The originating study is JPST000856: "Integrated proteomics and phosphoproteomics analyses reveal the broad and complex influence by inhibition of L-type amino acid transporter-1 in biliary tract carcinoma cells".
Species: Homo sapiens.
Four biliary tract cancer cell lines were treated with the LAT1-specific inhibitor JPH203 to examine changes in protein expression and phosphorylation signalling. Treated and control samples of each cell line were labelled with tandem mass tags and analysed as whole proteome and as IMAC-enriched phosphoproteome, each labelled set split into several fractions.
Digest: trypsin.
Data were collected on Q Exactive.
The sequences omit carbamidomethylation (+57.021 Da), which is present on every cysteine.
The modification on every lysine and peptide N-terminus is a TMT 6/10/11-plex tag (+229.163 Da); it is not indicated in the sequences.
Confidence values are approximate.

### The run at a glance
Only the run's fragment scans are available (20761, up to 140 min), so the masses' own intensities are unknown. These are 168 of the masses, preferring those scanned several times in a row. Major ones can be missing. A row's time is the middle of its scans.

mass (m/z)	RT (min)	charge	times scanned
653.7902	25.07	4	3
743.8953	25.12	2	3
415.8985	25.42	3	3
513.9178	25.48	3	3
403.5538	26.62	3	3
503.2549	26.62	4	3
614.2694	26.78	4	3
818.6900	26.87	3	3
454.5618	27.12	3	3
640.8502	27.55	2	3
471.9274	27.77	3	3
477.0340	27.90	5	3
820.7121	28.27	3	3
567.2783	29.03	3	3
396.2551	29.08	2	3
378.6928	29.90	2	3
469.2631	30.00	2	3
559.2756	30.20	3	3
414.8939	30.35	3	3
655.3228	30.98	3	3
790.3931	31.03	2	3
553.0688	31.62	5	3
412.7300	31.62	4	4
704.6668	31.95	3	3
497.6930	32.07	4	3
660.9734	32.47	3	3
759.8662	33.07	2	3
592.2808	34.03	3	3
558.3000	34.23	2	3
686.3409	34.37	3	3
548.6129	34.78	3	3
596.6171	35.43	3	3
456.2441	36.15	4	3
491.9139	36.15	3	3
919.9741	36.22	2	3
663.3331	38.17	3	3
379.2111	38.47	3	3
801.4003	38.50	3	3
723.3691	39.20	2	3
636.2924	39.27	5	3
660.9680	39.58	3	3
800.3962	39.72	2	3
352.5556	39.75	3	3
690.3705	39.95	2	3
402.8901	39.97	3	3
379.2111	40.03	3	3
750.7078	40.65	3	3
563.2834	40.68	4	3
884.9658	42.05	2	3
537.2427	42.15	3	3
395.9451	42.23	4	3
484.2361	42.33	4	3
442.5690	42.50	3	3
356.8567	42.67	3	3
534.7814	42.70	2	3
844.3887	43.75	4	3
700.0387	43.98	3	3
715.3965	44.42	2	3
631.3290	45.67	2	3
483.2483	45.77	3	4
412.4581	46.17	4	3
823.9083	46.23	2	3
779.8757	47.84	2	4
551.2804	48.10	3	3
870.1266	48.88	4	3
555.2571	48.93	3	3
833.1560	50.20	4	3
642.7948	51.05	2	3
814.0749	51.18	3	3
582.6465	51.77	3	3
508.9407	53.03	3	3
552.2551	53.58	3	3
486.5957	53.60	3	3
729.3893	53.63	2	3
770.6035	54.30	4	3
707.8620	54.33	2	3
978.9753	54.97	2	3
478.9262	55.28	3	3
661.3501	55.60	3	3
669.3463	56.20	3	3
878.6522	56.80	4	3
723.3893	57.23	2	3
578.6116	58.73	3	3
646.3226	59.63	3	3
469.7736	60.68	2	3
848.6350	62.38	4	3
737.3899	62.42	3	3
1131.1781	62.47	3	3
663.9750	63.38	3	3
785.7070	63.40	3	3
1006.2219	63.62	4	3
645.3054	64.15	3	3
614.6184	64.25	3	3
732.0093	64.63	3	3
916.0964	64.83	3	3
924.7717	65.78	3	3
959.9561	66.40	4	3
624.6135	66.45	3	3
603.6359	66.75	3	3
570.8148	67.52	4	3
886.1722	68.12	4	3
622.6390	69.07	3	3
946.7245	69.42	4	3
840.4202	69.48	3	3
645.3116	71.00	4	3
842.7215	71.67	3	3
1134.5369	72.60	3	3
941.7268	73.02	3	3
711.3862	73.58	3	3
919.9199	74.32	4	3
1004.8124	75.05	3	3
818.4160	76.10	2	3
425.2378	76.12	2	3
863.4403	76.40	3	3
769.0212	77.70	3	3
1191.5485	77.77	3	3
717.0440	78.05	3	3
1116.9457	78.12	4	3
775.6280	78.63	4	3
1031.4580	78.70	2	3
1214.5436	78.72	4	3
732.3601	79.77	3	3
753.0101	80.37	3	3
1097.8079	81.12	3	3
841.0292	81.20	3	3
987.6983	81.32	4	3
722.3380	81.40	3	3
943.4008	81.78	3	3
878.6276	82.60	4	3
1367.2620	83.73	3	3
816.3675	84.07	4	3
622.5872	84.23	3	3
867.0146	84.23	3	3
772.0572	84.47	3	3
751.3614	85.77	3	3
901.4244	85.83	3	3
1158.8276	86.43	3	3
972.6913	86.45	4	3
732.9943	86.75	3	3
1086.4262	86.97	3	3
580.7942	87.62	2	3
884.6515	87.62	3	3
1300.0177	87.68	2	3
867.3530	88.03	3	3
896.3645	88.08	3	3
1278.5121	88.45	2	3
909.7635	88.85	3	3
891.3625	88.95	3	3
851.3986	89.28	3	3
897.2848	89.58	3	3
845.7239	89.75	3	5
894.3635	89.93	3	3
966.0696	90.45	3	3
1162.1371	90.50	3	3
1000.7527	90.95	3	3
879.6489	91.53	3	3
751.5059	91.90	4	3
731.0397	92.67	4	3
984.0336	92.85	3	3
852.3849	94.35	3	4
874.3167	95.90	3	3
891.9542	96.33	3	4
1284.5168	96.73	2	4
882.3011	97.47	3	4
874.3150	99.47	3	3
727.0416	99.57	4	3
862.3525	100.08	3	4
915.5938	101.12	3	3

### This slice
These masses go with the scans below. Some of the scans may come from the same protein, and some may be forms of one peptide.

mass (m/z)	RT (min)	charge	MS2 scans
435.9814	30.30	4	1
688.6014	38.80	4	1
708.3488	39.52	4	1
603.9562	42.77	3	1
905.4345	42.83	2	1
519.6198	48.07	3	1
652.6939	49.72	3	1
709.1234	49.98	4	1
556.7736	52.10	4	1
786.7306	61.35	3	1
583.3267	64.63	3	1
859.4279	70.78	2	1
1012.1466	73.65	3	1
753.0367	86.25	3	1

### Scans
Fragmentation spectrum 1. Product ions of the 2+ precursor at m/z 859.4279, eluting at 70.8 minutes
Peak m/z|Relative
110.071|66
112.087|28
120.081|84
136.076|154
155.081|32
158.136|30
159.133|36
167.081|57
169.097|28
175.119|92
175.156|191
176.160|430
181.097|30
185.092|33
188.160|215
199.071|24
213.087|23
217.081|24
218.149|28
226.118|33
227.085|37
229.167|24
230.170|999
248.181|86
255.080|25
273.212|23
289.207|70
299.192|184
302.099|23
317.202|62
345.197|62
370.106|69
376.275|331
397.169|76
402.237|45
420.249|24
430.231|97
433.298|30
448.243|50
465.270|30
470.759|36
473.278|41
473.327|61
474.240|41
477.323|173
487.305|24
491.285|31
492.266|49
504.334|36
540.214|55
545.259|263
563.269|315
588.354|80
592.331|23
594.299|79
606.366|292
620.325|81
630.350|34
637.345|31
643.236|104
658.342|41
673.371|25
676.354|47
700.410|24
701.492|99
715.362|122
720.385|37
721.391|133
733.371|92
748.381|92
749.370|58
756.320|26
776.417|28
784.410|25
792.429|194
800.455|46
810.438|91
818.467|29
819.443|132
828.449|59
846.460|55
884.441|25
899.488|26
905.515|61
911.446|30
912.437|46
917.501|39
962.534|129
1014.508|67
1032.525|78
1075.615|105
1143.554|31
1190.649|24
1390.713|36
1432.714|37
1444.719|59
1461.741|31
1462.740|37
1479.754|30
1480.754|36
Likeliest peptide: S(ph)MDLGIADETK
Match confidence: 99%
From: Partitioning defective 3 homolog (PARD3, Q8TEW0)
Explained peaks: 376.275: y1, 477.323: y2, 606.366: y3, 721.391: y4, 792.429: y5, 905.515: y6, 962.534: y7, 1075.615: y8, 1190.649: y9, 397.169: b1, 643.236: b3, 756.320: b4, 588.354: y3-H2O, 430.231: b2-H3PO4, 545.259: b3-H3PO4, 658.342: b4-H3PO4, 715.362: b5-H3PO4, 828.449: b6-H3PO4, 899.488: b7-H3PO4, 1014.508: b8-H3PO4, 1143.554: b9-H3PO4, 810.438: prec-H3PO4^2, 230.170: cleaved tag

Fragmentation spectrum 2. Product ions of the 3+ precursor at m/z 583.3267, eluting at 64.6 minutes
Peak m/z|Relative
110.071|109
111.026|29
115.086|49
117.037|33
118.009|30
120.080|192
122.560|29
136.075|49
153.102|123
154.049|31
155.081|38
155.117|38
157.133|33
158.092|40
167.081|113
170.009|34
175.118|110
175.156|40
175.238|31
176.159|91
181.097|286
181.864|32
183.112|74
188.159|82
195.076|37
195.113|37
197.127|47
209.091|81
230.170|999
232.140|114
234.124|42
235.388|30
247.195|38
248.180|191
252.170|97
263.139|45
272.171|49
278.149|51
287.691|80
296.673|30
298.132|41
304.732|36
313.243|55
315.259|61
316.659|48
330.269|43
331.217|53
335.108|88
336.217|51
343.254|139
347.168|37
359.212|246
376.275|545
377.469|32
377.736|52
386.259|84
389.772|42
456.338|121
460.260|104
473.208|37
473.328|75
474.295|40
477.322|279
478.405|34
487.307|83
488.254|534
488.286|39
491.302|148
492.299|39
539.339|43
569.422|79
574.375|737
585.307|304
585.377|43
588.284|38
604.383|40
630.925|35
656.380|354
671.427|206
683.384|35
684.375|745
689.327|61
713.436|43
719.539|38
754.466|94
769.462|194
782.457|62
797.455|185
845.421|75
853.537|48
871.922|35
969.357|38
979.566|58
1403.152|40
Likeliest peptide: EEPVIVT(ph)PPTK
Match confidence: 99%
From: Spindle and kinetochore-associated protein 3 (SKA3, Q8IX90)
Explained peaks: 376.275: y1, 477.322: y2, 574.375: y3, 287.691: y3^2, 671.427: y4, 336.217: y4^2, 359.212: b1, 488.254: b2, 585.307: b3, 684.375: b4, 797.455: b5, 754.466: y5-H3PO4, 377.736: y5-H3PO4^2, 853.537: y6-H3PO4, 979.566: b7-H3PO4, 331.217: a1, 460.260: a2, 656.380: a4, 769.462: a5, 195.113: int PP, 197.127: int PV, 230.170: cleaved tag

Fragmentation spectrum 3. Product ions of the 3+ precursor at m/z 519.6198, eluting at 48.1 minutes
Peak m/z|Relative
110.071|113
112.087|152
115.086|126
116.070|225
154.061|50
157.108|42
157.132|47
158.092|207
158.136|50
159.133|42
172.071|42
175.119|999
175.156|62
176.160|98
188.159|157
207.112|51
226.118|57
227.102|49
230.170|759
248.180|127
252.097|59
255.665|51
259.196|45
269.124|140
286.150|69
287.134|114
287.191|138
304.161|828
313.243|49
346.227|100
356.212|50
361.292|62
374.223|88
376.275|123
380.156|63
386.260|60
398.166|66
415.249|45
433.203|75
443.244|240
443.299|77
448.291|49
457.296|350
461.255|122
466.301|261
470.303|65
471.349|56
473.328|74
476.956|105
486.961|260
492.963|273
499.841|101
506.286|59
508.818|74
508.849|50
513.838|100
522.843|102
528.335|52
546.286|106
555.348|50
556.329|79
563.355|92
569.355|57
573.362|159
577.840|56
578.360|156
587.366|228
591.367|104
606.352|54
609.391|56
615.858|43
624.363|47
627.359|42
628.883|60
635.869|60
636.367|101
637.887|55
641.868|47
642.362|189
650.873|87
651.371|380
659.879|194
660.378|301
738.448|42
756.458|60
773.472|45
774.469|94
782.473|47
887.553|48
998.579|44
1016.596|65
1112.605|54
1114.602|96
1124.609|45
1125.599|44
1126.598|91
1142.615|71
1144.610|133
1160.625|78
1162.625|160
Likeliest peptide: GSS(ph)LKIEER
Match confidence: 90%
Runners-up: GS(ph)SLKIEER (prob. 5%)
From: Caldesmon (CALD1, Q05682)
Explained peaks, assuming the first: 175.119: y1, 304.161: y2, 433.203: y3, 546.286: y4, 508.818: y6^2, 287.191: b1, 374.223: b2, 506.286: b5^2, 157.108: y1-H2O, 158.092: y1-NH3, 286.150: y2-H2O, 287.134: y2-NH3, 356.212: b2-H2O, 443.244: b3-H3PO4, 556.329: b4-H3PO4, 457.296: b5-H3PO4^2, 513.838: b6-H3PO4^2, 578.360: b7-H3PO4^2, 259.196: a1, 346.227: a2, 486.961: prec-H3PO4^3, 112.087: imm. R-NH3, 230.170: cleaved tag

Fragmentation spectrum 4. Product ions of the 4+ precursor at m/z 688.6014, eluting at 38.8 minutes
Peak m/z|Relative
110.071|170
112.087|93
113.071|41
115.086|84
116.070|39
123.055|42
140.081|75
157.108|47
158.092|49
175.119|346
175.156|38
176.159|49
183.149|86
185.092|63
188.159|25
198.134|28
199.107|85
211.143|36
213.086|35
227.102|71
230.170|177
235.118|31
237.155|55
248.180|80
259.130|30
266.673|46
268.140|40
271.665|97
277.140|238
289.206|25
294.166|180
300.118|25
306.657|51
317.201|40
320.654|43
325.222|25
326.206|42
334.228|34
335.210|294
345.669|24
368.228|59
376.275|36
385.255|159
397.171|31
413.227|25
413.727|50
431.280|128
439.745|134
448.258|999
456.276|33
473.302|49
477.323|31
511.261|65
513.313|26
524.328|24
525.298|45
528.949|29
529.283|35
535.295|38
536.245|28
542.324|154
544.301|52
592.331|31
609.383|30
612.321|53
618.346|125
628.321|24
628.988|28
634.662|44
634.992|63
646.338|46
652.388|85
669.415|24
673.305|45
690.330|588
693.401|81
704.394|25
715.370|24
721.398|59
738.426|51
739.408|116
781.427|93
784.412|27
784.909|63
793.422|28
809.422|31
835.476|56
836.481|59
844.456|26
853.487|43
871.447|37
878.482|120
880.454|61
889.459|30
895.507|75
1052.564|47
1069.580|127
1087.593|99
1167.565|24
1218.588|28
Likeliest peptide: SRS(ph)PITTNHRPSPDPEQRPLR with an M+1 precursor
Match confidence: 85%
Runners-up: anything else (prob. 15%)
From: Transcription factor ETV6 (ETV6, P41212)
Explained peaks: 175.119: y1, 385.255: y3, 669.415: y5, 335.210: y5^2, 895.507: y7, 448.258: y7^2, 646.338: y11^2, 528.949: y13^3, 317.201: b1, 473.302: b2, 237.155: b2^2, 320.654: b3^2, 157.108: y1-H2O, 158.092: y1-NH3, 368.228: y3-NH3, 524.328: y4-NH3, 652.388: y5-NH3, 781.427: y6-NH3, 878.482: y7-NH3, 439.745: y7-NH3^2, 784.412: y13-NH3^2, 456.276: b2-NH3, 542.324: b3-H3PO4, 271.665: b3-H3PO4^2, 289.206: a1, 183.149: int PI-CO, 185.092: int PS, 199.107: int PE-CO, 211.143: int PI, 213.086: int PD, 227.102: int PE, 294.166: int HR, 300.118: int SPD, 397.171: int PSPD, 511.261: int PEQR, 721.398: int PEQRPL, 110.071: imm. H, 112.087: imm. R-NH3, 230.170: cleaved tag, 529.283: y13^3 iso1, 784.909: y13-NH3^2 iso1

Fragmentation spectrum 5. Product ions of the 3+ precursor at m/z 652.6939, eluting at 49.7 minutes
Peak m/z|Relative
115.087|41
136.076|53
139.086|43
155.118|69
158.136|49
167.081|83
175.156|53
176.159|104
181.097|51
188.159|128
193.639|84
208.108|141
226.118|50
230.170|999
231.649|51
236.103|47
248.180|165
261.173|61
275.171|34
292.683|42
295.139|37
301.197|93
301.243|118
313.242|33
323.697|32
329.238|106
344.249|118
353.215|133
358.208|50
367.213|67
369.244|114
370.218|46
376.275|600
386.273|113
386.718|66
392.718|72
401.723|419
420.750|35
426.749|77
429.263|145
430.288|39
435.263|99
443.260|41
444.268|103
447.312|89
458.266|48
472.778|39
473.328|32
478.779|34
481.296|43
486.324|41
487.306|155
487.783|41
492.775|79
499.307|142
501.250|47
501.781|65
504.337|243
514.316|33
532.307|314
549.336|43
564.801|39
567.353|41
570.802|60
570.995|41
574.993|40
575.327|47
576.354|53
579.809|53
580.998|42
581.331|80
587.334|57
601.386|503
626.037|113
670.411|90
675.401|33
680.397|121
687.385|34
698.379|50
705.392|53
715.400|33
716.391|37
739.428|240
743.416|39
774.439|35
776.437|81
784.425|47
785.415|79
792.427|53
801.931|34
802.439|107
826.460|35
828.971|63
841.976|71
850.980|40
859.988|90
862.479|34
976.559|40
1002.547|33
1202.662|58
Likeliest peptide: VTS(ph)PEKAEEAK
Match confidence: 95%
From: cAMP-regulated phosphoprotein 19 (ARPP19, P56211)
Explained peaks: 376.275: y1, 447.312: y2, 576.354: y3, 705.392: y4, 776.437: y5, 567.353: y6^2, 680.397: y8^2, 329.238: b1, 430.288: b2, 687.385: y4-H2O, 499.307: b3-H3PO4, 301.243: a1, 230.170: cleaved tag

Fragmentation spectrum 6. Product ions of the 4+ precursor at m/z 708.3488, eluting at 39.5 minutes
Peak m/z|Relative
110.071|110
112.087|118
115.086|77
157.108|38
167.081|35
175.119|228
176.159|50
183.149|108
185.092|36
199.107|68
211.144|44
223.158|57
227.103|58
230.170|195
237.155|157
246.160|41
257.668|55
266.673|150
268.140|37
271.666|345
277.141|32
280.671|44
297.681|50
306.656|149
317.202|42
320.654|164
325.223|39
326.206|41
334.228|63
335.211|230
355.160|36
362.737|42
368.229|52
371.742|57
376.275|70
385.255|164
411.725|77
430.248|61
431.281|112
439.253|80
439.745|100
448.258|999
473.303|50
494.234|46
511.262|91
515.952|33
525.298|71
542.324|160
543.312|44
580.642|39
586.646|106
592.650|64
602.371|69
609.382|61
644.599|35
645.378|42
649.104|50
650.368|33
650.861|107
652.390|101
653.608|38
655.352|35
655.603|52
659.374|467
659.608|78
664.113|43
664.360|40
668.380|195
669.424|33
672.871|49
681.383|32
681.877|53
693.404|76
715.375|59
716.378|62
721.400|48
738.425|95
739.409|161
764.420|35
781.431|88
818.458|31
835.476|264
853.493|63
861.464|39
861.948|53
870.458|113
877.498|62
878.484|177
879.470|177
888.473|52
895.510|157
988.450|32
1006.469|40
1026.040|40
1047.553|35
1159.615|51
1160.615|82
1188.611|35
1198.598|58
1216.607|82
Likeliest peptide: SRS(ph)PITTNHRPS(ph)PDPEQRPLR
Match confidence: 85%
Runners-up: anything else (prob. 15%)
From: Transcription factor ETV6 (ETV6, P41212)
Explained peaks: 175.119: y1, 385.255: y3, 335.211: y5^2, 895.510: y7, 448.258: y7^2, 317.202: b1, 473.303: b2, 237.155: b2^2, 320.654: b3^2, 157.108: y1-H2O, 368.229: y3-NH3, 652.390: y5-NH3, 781.431: y6-NH3, 877.498: y7-H2O, 878.484: y7-NH3, 439.253: y7-H2O^2, 439.745: y7-NH3^2, 542.324: b3-H3PO4, 271.666: b3-H3PO4^2, 681.383: b10-H3PO4^2, 355.160: int PEQ, 511.262: int PEQR, 721.400: int PEQRPL, 110.071: imm. H, 112.087: imm. R-NH3, 230.170: cleaved tag

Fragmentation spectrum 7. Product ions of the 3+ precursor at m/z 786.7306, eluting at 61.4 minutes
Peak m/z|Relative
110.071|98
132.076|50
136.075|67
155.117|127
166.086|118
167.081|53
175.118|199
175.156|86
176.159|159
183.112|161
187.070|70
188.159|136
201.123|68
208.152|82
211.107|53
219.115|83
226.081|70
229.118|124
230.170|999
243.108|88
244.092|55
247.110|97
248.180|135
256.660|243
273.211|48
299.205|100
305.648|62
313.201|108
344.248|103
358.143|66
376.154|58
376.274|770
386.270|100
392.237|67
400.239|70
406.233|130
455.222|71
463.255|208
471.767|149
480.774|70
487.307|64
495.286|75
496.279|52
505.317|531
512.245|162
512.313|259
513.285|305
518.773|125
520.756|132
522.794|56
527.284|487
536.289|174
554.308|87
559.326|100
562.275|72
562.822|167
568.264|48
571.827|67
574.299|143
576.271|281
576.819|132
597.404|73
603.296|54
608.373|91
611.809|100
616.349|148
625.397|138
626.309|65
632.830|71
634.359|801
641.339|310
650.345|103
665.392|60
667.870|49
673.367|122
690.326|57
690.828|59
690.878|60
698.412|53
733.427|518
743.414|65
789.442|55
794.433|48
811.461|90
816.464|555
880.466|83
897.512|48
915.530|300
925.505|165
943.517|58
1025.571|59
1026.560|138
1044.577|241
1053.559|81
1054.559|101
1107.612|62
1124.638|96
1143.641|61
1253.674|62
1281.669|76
Likeliest peptide: RGS(ph)IGENQVEVM(ox)VEEK
Match confidence: 99%
From: Caldesmon (CALD1, Q05682)
Explained peaks: 376.274: y1, 505.317: y2, 634.359: y3, 733.427: y4, 880.466: y5, 386.270: b1, 305.648: b3^2, 455.222: b6^2, 512.245: b7^2, 576.271: b8^2, 690.326: b10^2, 487.307: y2-H2O, 616.349: y3-H2O, 816.464: y5-CH4SO, 915.530: y6-CH4SO, 1044.577: y7-CH4SO, 1143.641: y8-CH4SO, 512.313: b3-H3PO4, 256.660: b3-H3PO4^2, 625.397: b4-H3PO4, 313.201: b4-H3PO4^2, 811.461: b6-H3PO4, 406.233: b6-H3PO4^2, 925.505: b7-H3PO4, 463.255: b7-H3PO4^2, 1053.559: b8-H3PO4, 527.284: b8-H3PO4^2, 576.819: b9-H3PO4^2, 1281.669: b10-H3PO4, 641.339: b10-H3PO4^2, 690.878: b11-H3PO4^2, 187.070: int GE, 201.123: int VE-CO, 211.107: int VE-H2O, 219.115: int VM(ox)-CO, 226.081: int EN-H2O, 229.118: int VE, 243.108: int NQ, 244.092: int EN, 247.110: int VM(ox), 358.143: int EVM(ox)-H2O, 376.154: int EVM(ox), 230.170: cleaved tag, 690.828: b10^2 iso1, 1054.559: b8-H3PO4 iso1

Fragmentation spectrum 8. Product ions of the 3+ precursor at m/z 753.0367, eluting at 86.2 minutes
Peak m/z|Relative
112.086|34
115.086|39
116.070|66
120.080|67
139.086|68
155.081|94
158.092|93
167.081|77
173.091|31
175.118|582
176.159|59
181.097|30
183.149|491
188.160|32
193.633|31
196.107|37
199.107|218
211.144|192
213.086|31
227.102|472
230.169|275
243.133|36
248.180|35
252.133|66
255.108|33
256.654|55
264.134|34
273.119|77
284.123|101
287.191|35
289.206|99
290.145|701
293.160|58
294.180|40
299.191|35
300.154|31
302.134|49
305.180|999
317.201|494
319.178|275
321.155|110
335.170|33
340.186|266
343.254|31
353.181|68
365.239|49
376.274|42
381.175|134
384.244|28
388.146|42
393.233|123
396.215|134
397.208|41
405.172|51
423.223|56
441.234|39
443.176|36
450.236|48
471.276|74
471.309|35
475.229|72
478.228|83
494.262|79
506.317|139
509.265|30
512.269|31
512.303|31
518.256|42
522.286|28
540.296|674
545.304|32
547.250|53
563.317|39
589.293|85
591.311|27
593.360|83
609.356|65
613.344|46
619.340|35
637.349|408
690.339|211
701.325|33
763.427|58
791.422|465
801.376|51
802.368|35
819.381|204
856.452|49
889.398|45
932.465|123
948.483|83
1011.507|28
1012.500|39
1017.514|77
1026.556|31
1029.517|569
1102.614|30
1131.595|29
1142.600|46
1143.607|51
Likeliest peptide: SPGS(ph)PPGPELPIETALDDR
Match confidence: 99%
From: Partitioning defective 3 homolog (PARD3, Q8TEW0)
Explained peaks: 175.118: y1, 290.145: y2, 405.172: y3, 518.256: y4, 589.293: y5, 690.339: y6, 819.381: y7, 932.465: y8, 1029.517: y9, 1142.600: y10, 317.201: b1, 471.276: b3, 889.398: b7, 158.092: y1-NH3, 273.119: y2-NH3, 388.146: y3-NH3, 801.376: y7-H2O, 1011.507: y9-H2O, 1012.500: y9-NH3, 540.296: b4-H3PO4, 637.349: b5-H3PO4, 791.422: b7-H3PO4, 1017.514: b9-H3PO4, 289.206: a1, 155.081: int PG, 173.091: int TA, 183.149: int LP-CO, 199.107: int PE-CO, 211.144: int LP, 227.102: int PE, 243.133: int EL, 252.133: int PPG, 284.123: int GPE, 300.154: int ALD, 302.134: int ETA, 340.186: int PEL, 381.175: int PGPE, 397.208: int GPEL, 441.234: int PIET, 478.228: int PPGPE, 494.262: int PGPEL, 512.269: int PIETA, 591.311: int PPGPEL, 112.086: imm. R-NH3, 230.169: cleaved tag, 1143.607: y10 iso1

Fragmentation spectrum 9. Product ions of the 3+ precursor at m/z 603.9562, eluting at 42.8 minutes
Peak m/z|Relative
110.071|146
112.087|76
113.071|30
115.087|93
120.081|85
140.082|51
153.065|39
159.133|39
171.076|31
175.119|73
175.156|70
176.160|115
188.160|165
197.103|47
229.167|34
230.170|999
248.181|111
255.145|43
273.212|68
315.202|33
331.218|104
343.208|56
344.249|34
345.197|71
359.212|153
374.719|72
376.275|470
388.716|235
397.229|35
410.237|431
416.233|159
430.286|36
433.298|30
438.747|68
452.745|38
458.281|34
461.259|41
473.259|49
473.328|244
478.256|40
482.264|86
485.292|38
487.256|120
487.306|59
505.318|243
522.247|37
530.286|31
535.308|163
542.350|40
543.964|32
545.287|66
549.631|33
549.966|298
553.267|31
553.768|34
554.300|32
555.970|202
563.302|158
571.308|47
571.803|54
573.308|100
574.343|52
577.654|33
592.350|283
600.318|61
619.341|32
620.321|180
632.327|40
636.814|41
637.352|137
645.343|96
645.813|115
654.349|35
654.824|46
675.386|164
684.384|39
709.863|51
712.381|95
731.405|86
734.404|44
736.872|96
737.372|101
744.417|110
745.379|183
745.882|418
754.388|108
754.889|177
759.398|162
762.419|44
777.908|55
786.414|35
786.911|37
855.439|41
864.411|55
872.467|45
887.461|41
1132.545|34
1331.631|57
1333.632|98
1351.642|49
Likeliest peptide: EGFGRQS(ph)M(ox)SEK
Match confidence: 99%
From: Partitioning defective 3 homolog (PARD3, Q8TEW0)
Explained peaks: 376.275: y1, 505.318: y2, 592.350: y3, 359.212: b1, 416.233: b2, 563.302: b3, 620.321: b4, 388.716: b5^2, 452.745: b6^2, 487.306: y2-H2O, 574.343: y3-H2O, 675.386: y4-CH4SO, 545.287: b3-H2O, 759.398: b5-NH3, 887.461: b6-NH3, 487.256: b7-H3PO4^2, 331.218: a1, 535.308: a3, 112.087: imm. R-NH3, 120.081: imm. F, 230.170: cleaved tag

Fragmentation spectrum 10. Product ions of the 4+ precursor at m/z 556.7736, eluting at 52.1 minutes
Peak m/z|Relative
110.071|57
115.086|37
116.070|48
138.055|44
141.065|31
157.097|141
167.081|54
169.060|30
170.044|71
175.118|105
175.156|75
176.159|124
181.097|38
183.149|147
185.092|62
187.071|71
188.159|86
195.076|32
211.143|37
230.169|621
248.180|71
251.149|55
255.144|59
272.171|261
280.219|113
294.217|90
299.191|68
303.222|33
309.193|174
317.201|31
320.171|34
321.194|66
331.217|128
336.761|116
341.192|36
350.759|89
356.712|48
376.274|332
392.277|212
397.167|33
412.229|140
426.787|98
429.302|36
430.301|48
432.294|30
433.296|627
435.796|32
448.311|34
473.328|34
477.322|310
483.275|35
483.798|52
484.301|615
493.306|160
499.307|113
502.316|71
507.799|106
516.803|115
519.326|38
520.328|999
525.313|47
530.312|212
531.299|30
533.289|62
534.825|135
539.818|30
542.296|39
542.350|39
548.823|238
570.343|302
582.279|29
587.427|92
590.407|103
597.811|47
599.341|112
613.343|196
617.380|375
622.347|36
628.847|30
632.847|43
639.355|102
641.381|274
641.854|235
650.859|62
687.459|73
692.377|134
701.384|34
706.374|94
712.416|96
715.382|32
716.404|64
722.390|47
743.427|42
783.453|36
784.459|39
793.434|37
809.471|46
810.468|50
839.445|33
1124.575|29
Likeliest peptide: KLT(ph)S(ph)DEEGEPSGK
Match confidence: 99%
From: RNA polymerase-associated protein LEO1 (LEO1, Q8WVC0)
Explained peaks: 376.274: y1, 433.296: y2, 520.328: y3, 617.380: y4, 309.193: y4^2, 587.427: b1, 294.217: b1^2, 350.759: b2^2, 582.279: b5^2, 502.316: y3-H2O, 392.277: b3-H3PO4^2, 533.289: b5-H3PO4^2, 597.811: b6-H3PO4^2, 230.169: cleaved tag

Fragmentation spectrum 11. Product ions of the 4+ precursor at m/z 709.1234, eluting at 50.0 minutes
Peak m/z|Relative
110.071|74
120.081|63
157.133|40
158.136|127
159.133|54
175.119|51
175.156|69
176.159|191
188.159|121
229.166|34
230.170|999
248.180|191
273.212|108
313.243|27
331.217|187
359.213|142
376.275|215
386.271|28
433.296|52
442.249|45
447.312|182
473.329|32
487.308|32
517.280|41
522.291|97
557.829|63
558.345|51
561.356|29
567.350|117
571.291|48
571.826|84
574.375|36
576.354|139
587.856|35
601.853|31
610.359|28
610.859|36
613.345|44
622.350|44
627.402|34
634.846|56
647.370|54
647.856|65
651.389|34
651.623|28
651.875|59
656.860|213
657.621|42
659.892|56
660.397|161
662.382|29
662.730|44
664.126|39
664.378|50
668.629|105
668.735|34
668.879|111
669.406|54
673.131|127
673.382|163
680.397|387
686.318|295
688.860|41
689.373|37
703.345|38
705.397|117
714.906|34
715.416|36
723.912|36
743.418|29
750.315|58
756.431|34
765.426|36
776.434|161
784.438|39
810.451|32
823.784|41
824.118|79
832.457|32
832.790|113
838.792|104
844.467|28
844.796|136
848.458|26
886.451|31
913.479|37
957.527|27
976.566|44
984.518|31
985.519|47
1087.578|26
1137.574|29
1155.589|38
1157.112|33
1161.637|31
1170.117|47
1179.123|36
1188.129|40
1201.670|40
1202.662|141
Compared with scan 5, this peptide measures about 877.40 Da heavier. Shared peaks include that scan's y1, y2, y3, y4, y5, y6^2 and y8^2.
Likeliest peptide: EM(ox)EDKVTS(ph)PEKAEEAK
Match confidence: 90%
Runners-up: EM(ox)EDKVT(ph)SPEKAEEAK (prob. 10%)
From: cAMP-regulated phosphoprotein 19 (ARPP19, P56211)
Explained peaks, assuming the first: 376.275: y1, 447.312: y2, 576.354: y3, 705.397: y4, 776.434: y5, 567.350: y6^2, 680.397: y8^2, 359.213: b1, 750.315: b4, 558.345: y3-H2O, 714.906: y9-H3PO4^2, 765.426: y10-H3PO4^2, 442.249: b2-CH4SO, 571.291: b3-CH4SO, 686.318: b4-CH4SO, 688.860: b8-H3PO4^2, 331.217: a1, 784.438: int PEKAE, 913.479: int PEKAEE, 230.170: cleaved tag

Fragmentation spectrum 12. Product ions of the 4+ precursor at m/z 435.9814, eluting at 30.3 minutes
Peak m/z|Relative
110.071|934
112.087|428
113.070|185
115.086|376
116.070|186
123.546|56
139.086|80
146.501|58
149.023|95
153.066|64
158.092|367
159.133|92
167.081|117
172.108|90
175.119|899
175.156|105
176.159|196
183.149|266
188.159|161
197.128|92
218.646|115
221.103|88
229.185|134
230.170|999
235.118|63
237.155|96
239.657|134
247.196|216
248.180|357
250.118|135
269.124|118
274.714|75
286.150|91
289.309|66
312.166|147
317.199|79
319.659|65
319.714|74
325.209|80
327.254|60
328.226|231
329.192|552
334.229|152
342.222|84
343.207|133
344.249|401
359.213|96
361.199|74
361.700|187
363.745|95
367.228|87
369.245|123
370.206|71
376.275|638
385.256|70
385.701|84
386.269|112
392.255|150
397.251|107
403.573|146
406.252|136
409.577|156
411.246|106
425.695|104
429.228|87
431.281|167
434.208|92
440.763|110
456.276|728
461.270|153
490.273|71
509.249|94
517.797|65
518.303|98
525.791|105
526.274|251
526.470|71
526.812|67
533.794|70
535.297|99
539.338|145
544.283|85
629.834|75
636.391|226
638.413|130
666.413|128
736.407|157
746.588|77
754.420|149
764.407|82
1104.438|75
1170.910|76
Likeliest peptide: unidentified

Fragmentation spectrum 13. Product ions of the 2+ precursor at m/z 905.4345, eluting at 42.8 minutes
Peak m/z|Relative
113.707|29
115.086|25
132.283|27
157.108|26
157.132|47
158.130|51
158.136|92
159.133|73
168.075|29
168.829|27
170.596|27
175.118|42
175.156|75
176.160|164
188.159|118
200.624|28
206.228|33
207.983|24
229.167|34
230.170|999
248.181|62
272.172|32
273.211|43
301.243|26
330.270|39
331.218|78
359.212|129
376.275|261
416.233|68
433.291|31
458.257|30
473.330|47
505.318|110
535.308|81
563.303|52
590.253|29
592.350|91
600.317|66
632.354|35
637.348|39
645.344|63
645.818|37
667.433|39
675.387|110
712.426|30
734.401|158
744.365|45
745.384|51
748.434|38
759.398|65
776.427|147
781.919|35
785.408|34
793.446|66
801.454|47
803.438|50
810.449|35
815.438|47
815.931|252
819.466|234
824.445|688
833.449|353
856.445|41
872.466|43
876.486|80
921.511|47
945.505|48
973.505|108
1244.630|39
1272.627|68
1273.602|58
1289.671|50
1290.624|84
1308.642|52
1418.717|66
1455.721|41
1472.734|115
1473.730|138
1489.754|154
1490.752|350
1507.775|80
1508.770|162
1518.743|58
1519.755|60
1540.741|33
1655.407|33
The same neutral mass as scan 9, at another charge and at about the same time. Shared peaks include that scan's b1, b2, b3, y1, y2 and y3.
Likeliest peptide: EGFGRQS(ph)M(ox)SEK
Match confidence: 98%
From: Partitioning defective 3 homolog (PARD3, Q8TEW0)
Explained peaks: 376.275: y1, 505.318: y2, 592.350: y3, 359.212: b1, 416.233: b2, 563.303: b3, 776.427: b5, 675.387: y4-CH4SO, 759.398: b5-NH3, 973.505: b7-H3PO4, 331.218: a1, 535.308: a3, 748.434: a5, 856.445: prec-H3PO4^2, 230.170: cleaved tag

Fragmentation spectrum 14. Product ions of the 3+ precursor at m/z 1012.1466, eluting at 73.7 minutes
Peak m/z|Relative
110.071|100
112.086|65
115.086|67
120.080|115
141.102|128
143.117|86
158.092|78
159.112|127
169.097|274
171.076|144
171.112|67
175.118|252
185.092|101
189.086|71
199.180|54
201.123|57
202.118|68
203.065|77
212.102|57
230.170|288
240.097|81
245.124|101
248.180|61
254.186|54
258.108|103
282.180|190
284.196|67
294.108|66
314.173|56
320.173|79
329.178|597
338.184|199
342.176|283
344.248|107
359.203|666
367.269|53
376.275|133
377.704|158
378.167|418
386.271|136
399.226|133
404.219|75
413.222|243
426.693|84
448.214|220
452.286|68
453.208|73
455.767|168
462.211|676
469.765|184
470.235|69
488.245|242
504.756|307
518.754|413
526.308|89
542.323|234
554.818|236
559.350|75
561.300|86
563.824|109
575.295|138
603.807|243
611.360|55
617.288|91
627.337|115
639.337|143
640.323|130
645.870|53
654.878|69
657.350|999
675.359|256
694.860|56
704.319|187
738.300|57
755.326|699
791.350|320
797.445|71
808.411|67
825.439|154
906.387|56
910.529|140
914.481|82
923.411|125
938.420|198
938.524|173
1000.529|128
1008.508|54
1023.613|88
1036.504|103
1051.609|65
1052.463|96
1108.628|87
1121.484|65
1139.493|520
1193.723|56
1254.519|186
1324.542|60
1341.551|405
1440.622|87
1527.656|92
Likeliest peptide: RSS(ph)DPALIGLSTSVSDSNFSSEEPSR
Match confidence: 50%
Runners-up: RS(ph)SDPALIGLSTSVSDSNFSSEEPSR (prob. 45%)
From: Partitioning defective 3 homolog (PARD3, Q8TEW0)
Explained peaks, assuming the first: 175.118: y1, 359.203: y3, 488.245: y4, 617.288: y5, 704.319: y6, 791.350: y7, 938.420: y8, 1052.463: y9, 1139.493: y10, 1254.519: y11, 1341.551: y12, 1440.622: y13, 1527.656: y14, 386.271: b1, 755.326: b4, 378.167: b4^2, 426.693: b5^2, 923.411: b6, 462.211: b6^2, 1036.504: b7, 518.754: b7^2, 575.295: b8^2, 603.807: b9^2, 158.092: y1-NH3, 245.124: y2-NH3, 342.176: y3-NH3, 470.235: y4-H2O, 1121.484: y10-H2O, 542.323: b3-H3PO4, 657.350: b4-H3PO4, 738.300: b4-NH3, 329.178: b4-H3PO4^2, 377.704: b5-H3PO4^2, 825.439: b6-H3PO4, 906.387: b6-NH3, 413.222: b6-H3PO4^2, 453.208: b6-H2O^2, 938.524: b7-H3PO4, 469.765: b7-H3PO4^2, 1051.609: b8-H3PO4, 526.308: b8-H3PO4^2, 1108.628: b9-H3PO4, 554.818: b9-H3PO4^2, 611.360: b10-H3PO4^2, 654.878: b11-H3PO4^2, 694.860: b11-H2O^2, 1008.508: a7, 141.102: int PA-CO, 143.117: int IG-CO, 169.097: int PA, 171.076: int ST-H2O, 171.112: int IG, 185.092: int PS, 189.086: int ST, 201.123: int LS, 203.065: int SD, 282.180: int PAL, 284.196: int LIG, 452.286: int PALIG, 112.086: imm. R-NH3, 120.080: imm. F, 230.170: cleaved tag

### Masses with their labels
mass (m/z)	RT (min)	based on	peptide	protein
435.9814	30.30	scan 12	unassigned	-
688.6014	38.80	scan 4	SRS(ph)PITTNHRPSPDPEQRPLR with an M+1 precursor	ETV6
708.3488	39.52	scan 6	SRS(ph)PITTNHRPS(ph)PDPEQRPLR	ETV6
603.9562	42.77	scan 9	EGFGRQS(ph)M(ox)SEK	PARD3
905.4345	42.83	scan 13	EGFGRQS(ph)M(ox)SEK	PARD3
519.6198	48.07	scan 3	GSS(ph)LKIEER (site uncertain)	CALD1
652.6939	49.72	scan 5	VTS(ph)PEKAEEAK	ARPP19
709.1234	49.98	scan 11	EM(ox)EDKVTS(ph)PEKAEEAK (site uncertain)	ARPP19
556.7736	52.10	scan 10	KLT(ph)S(ph)DEEGEPSGK	LEO1
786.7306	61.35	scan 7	RGS(ph)IGENQVEVM(ox)VEEK	CALD1
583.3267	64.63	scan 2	EEPVIVT(ph)PPTK	SKA3
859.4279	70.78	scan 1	S(ph)MDLGIADETK	PARD3
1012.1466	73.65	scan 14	RSS(ph)DPALIGLSTSVSDSNFSSEEPSR (site uncertain)	PARD3
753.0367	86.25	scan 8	SPGS(ph)PPGPELPIETALDDR	PARD3

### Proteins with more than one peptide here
- Scans 1, 8, 9, 13 and 14: 4 peptides of Partitioning defective 3 homolog (PARD3, Q8TEW0). These scans cover residues 142-167, 692-710, 821-831 and 852-862 of its 1356 residues.
- Scans 3 and 7: 2 peptides of Caldesmon (CALD1, Q05682). These scans cover residues 200-215 and 641-649 of its 793 residues.
- Scans 5 and 11: 2 peptides of cAMP-regulated phosphoprotein 19 (ARPP19, P56211). These scans cover residues 16-31 of its 112 residues.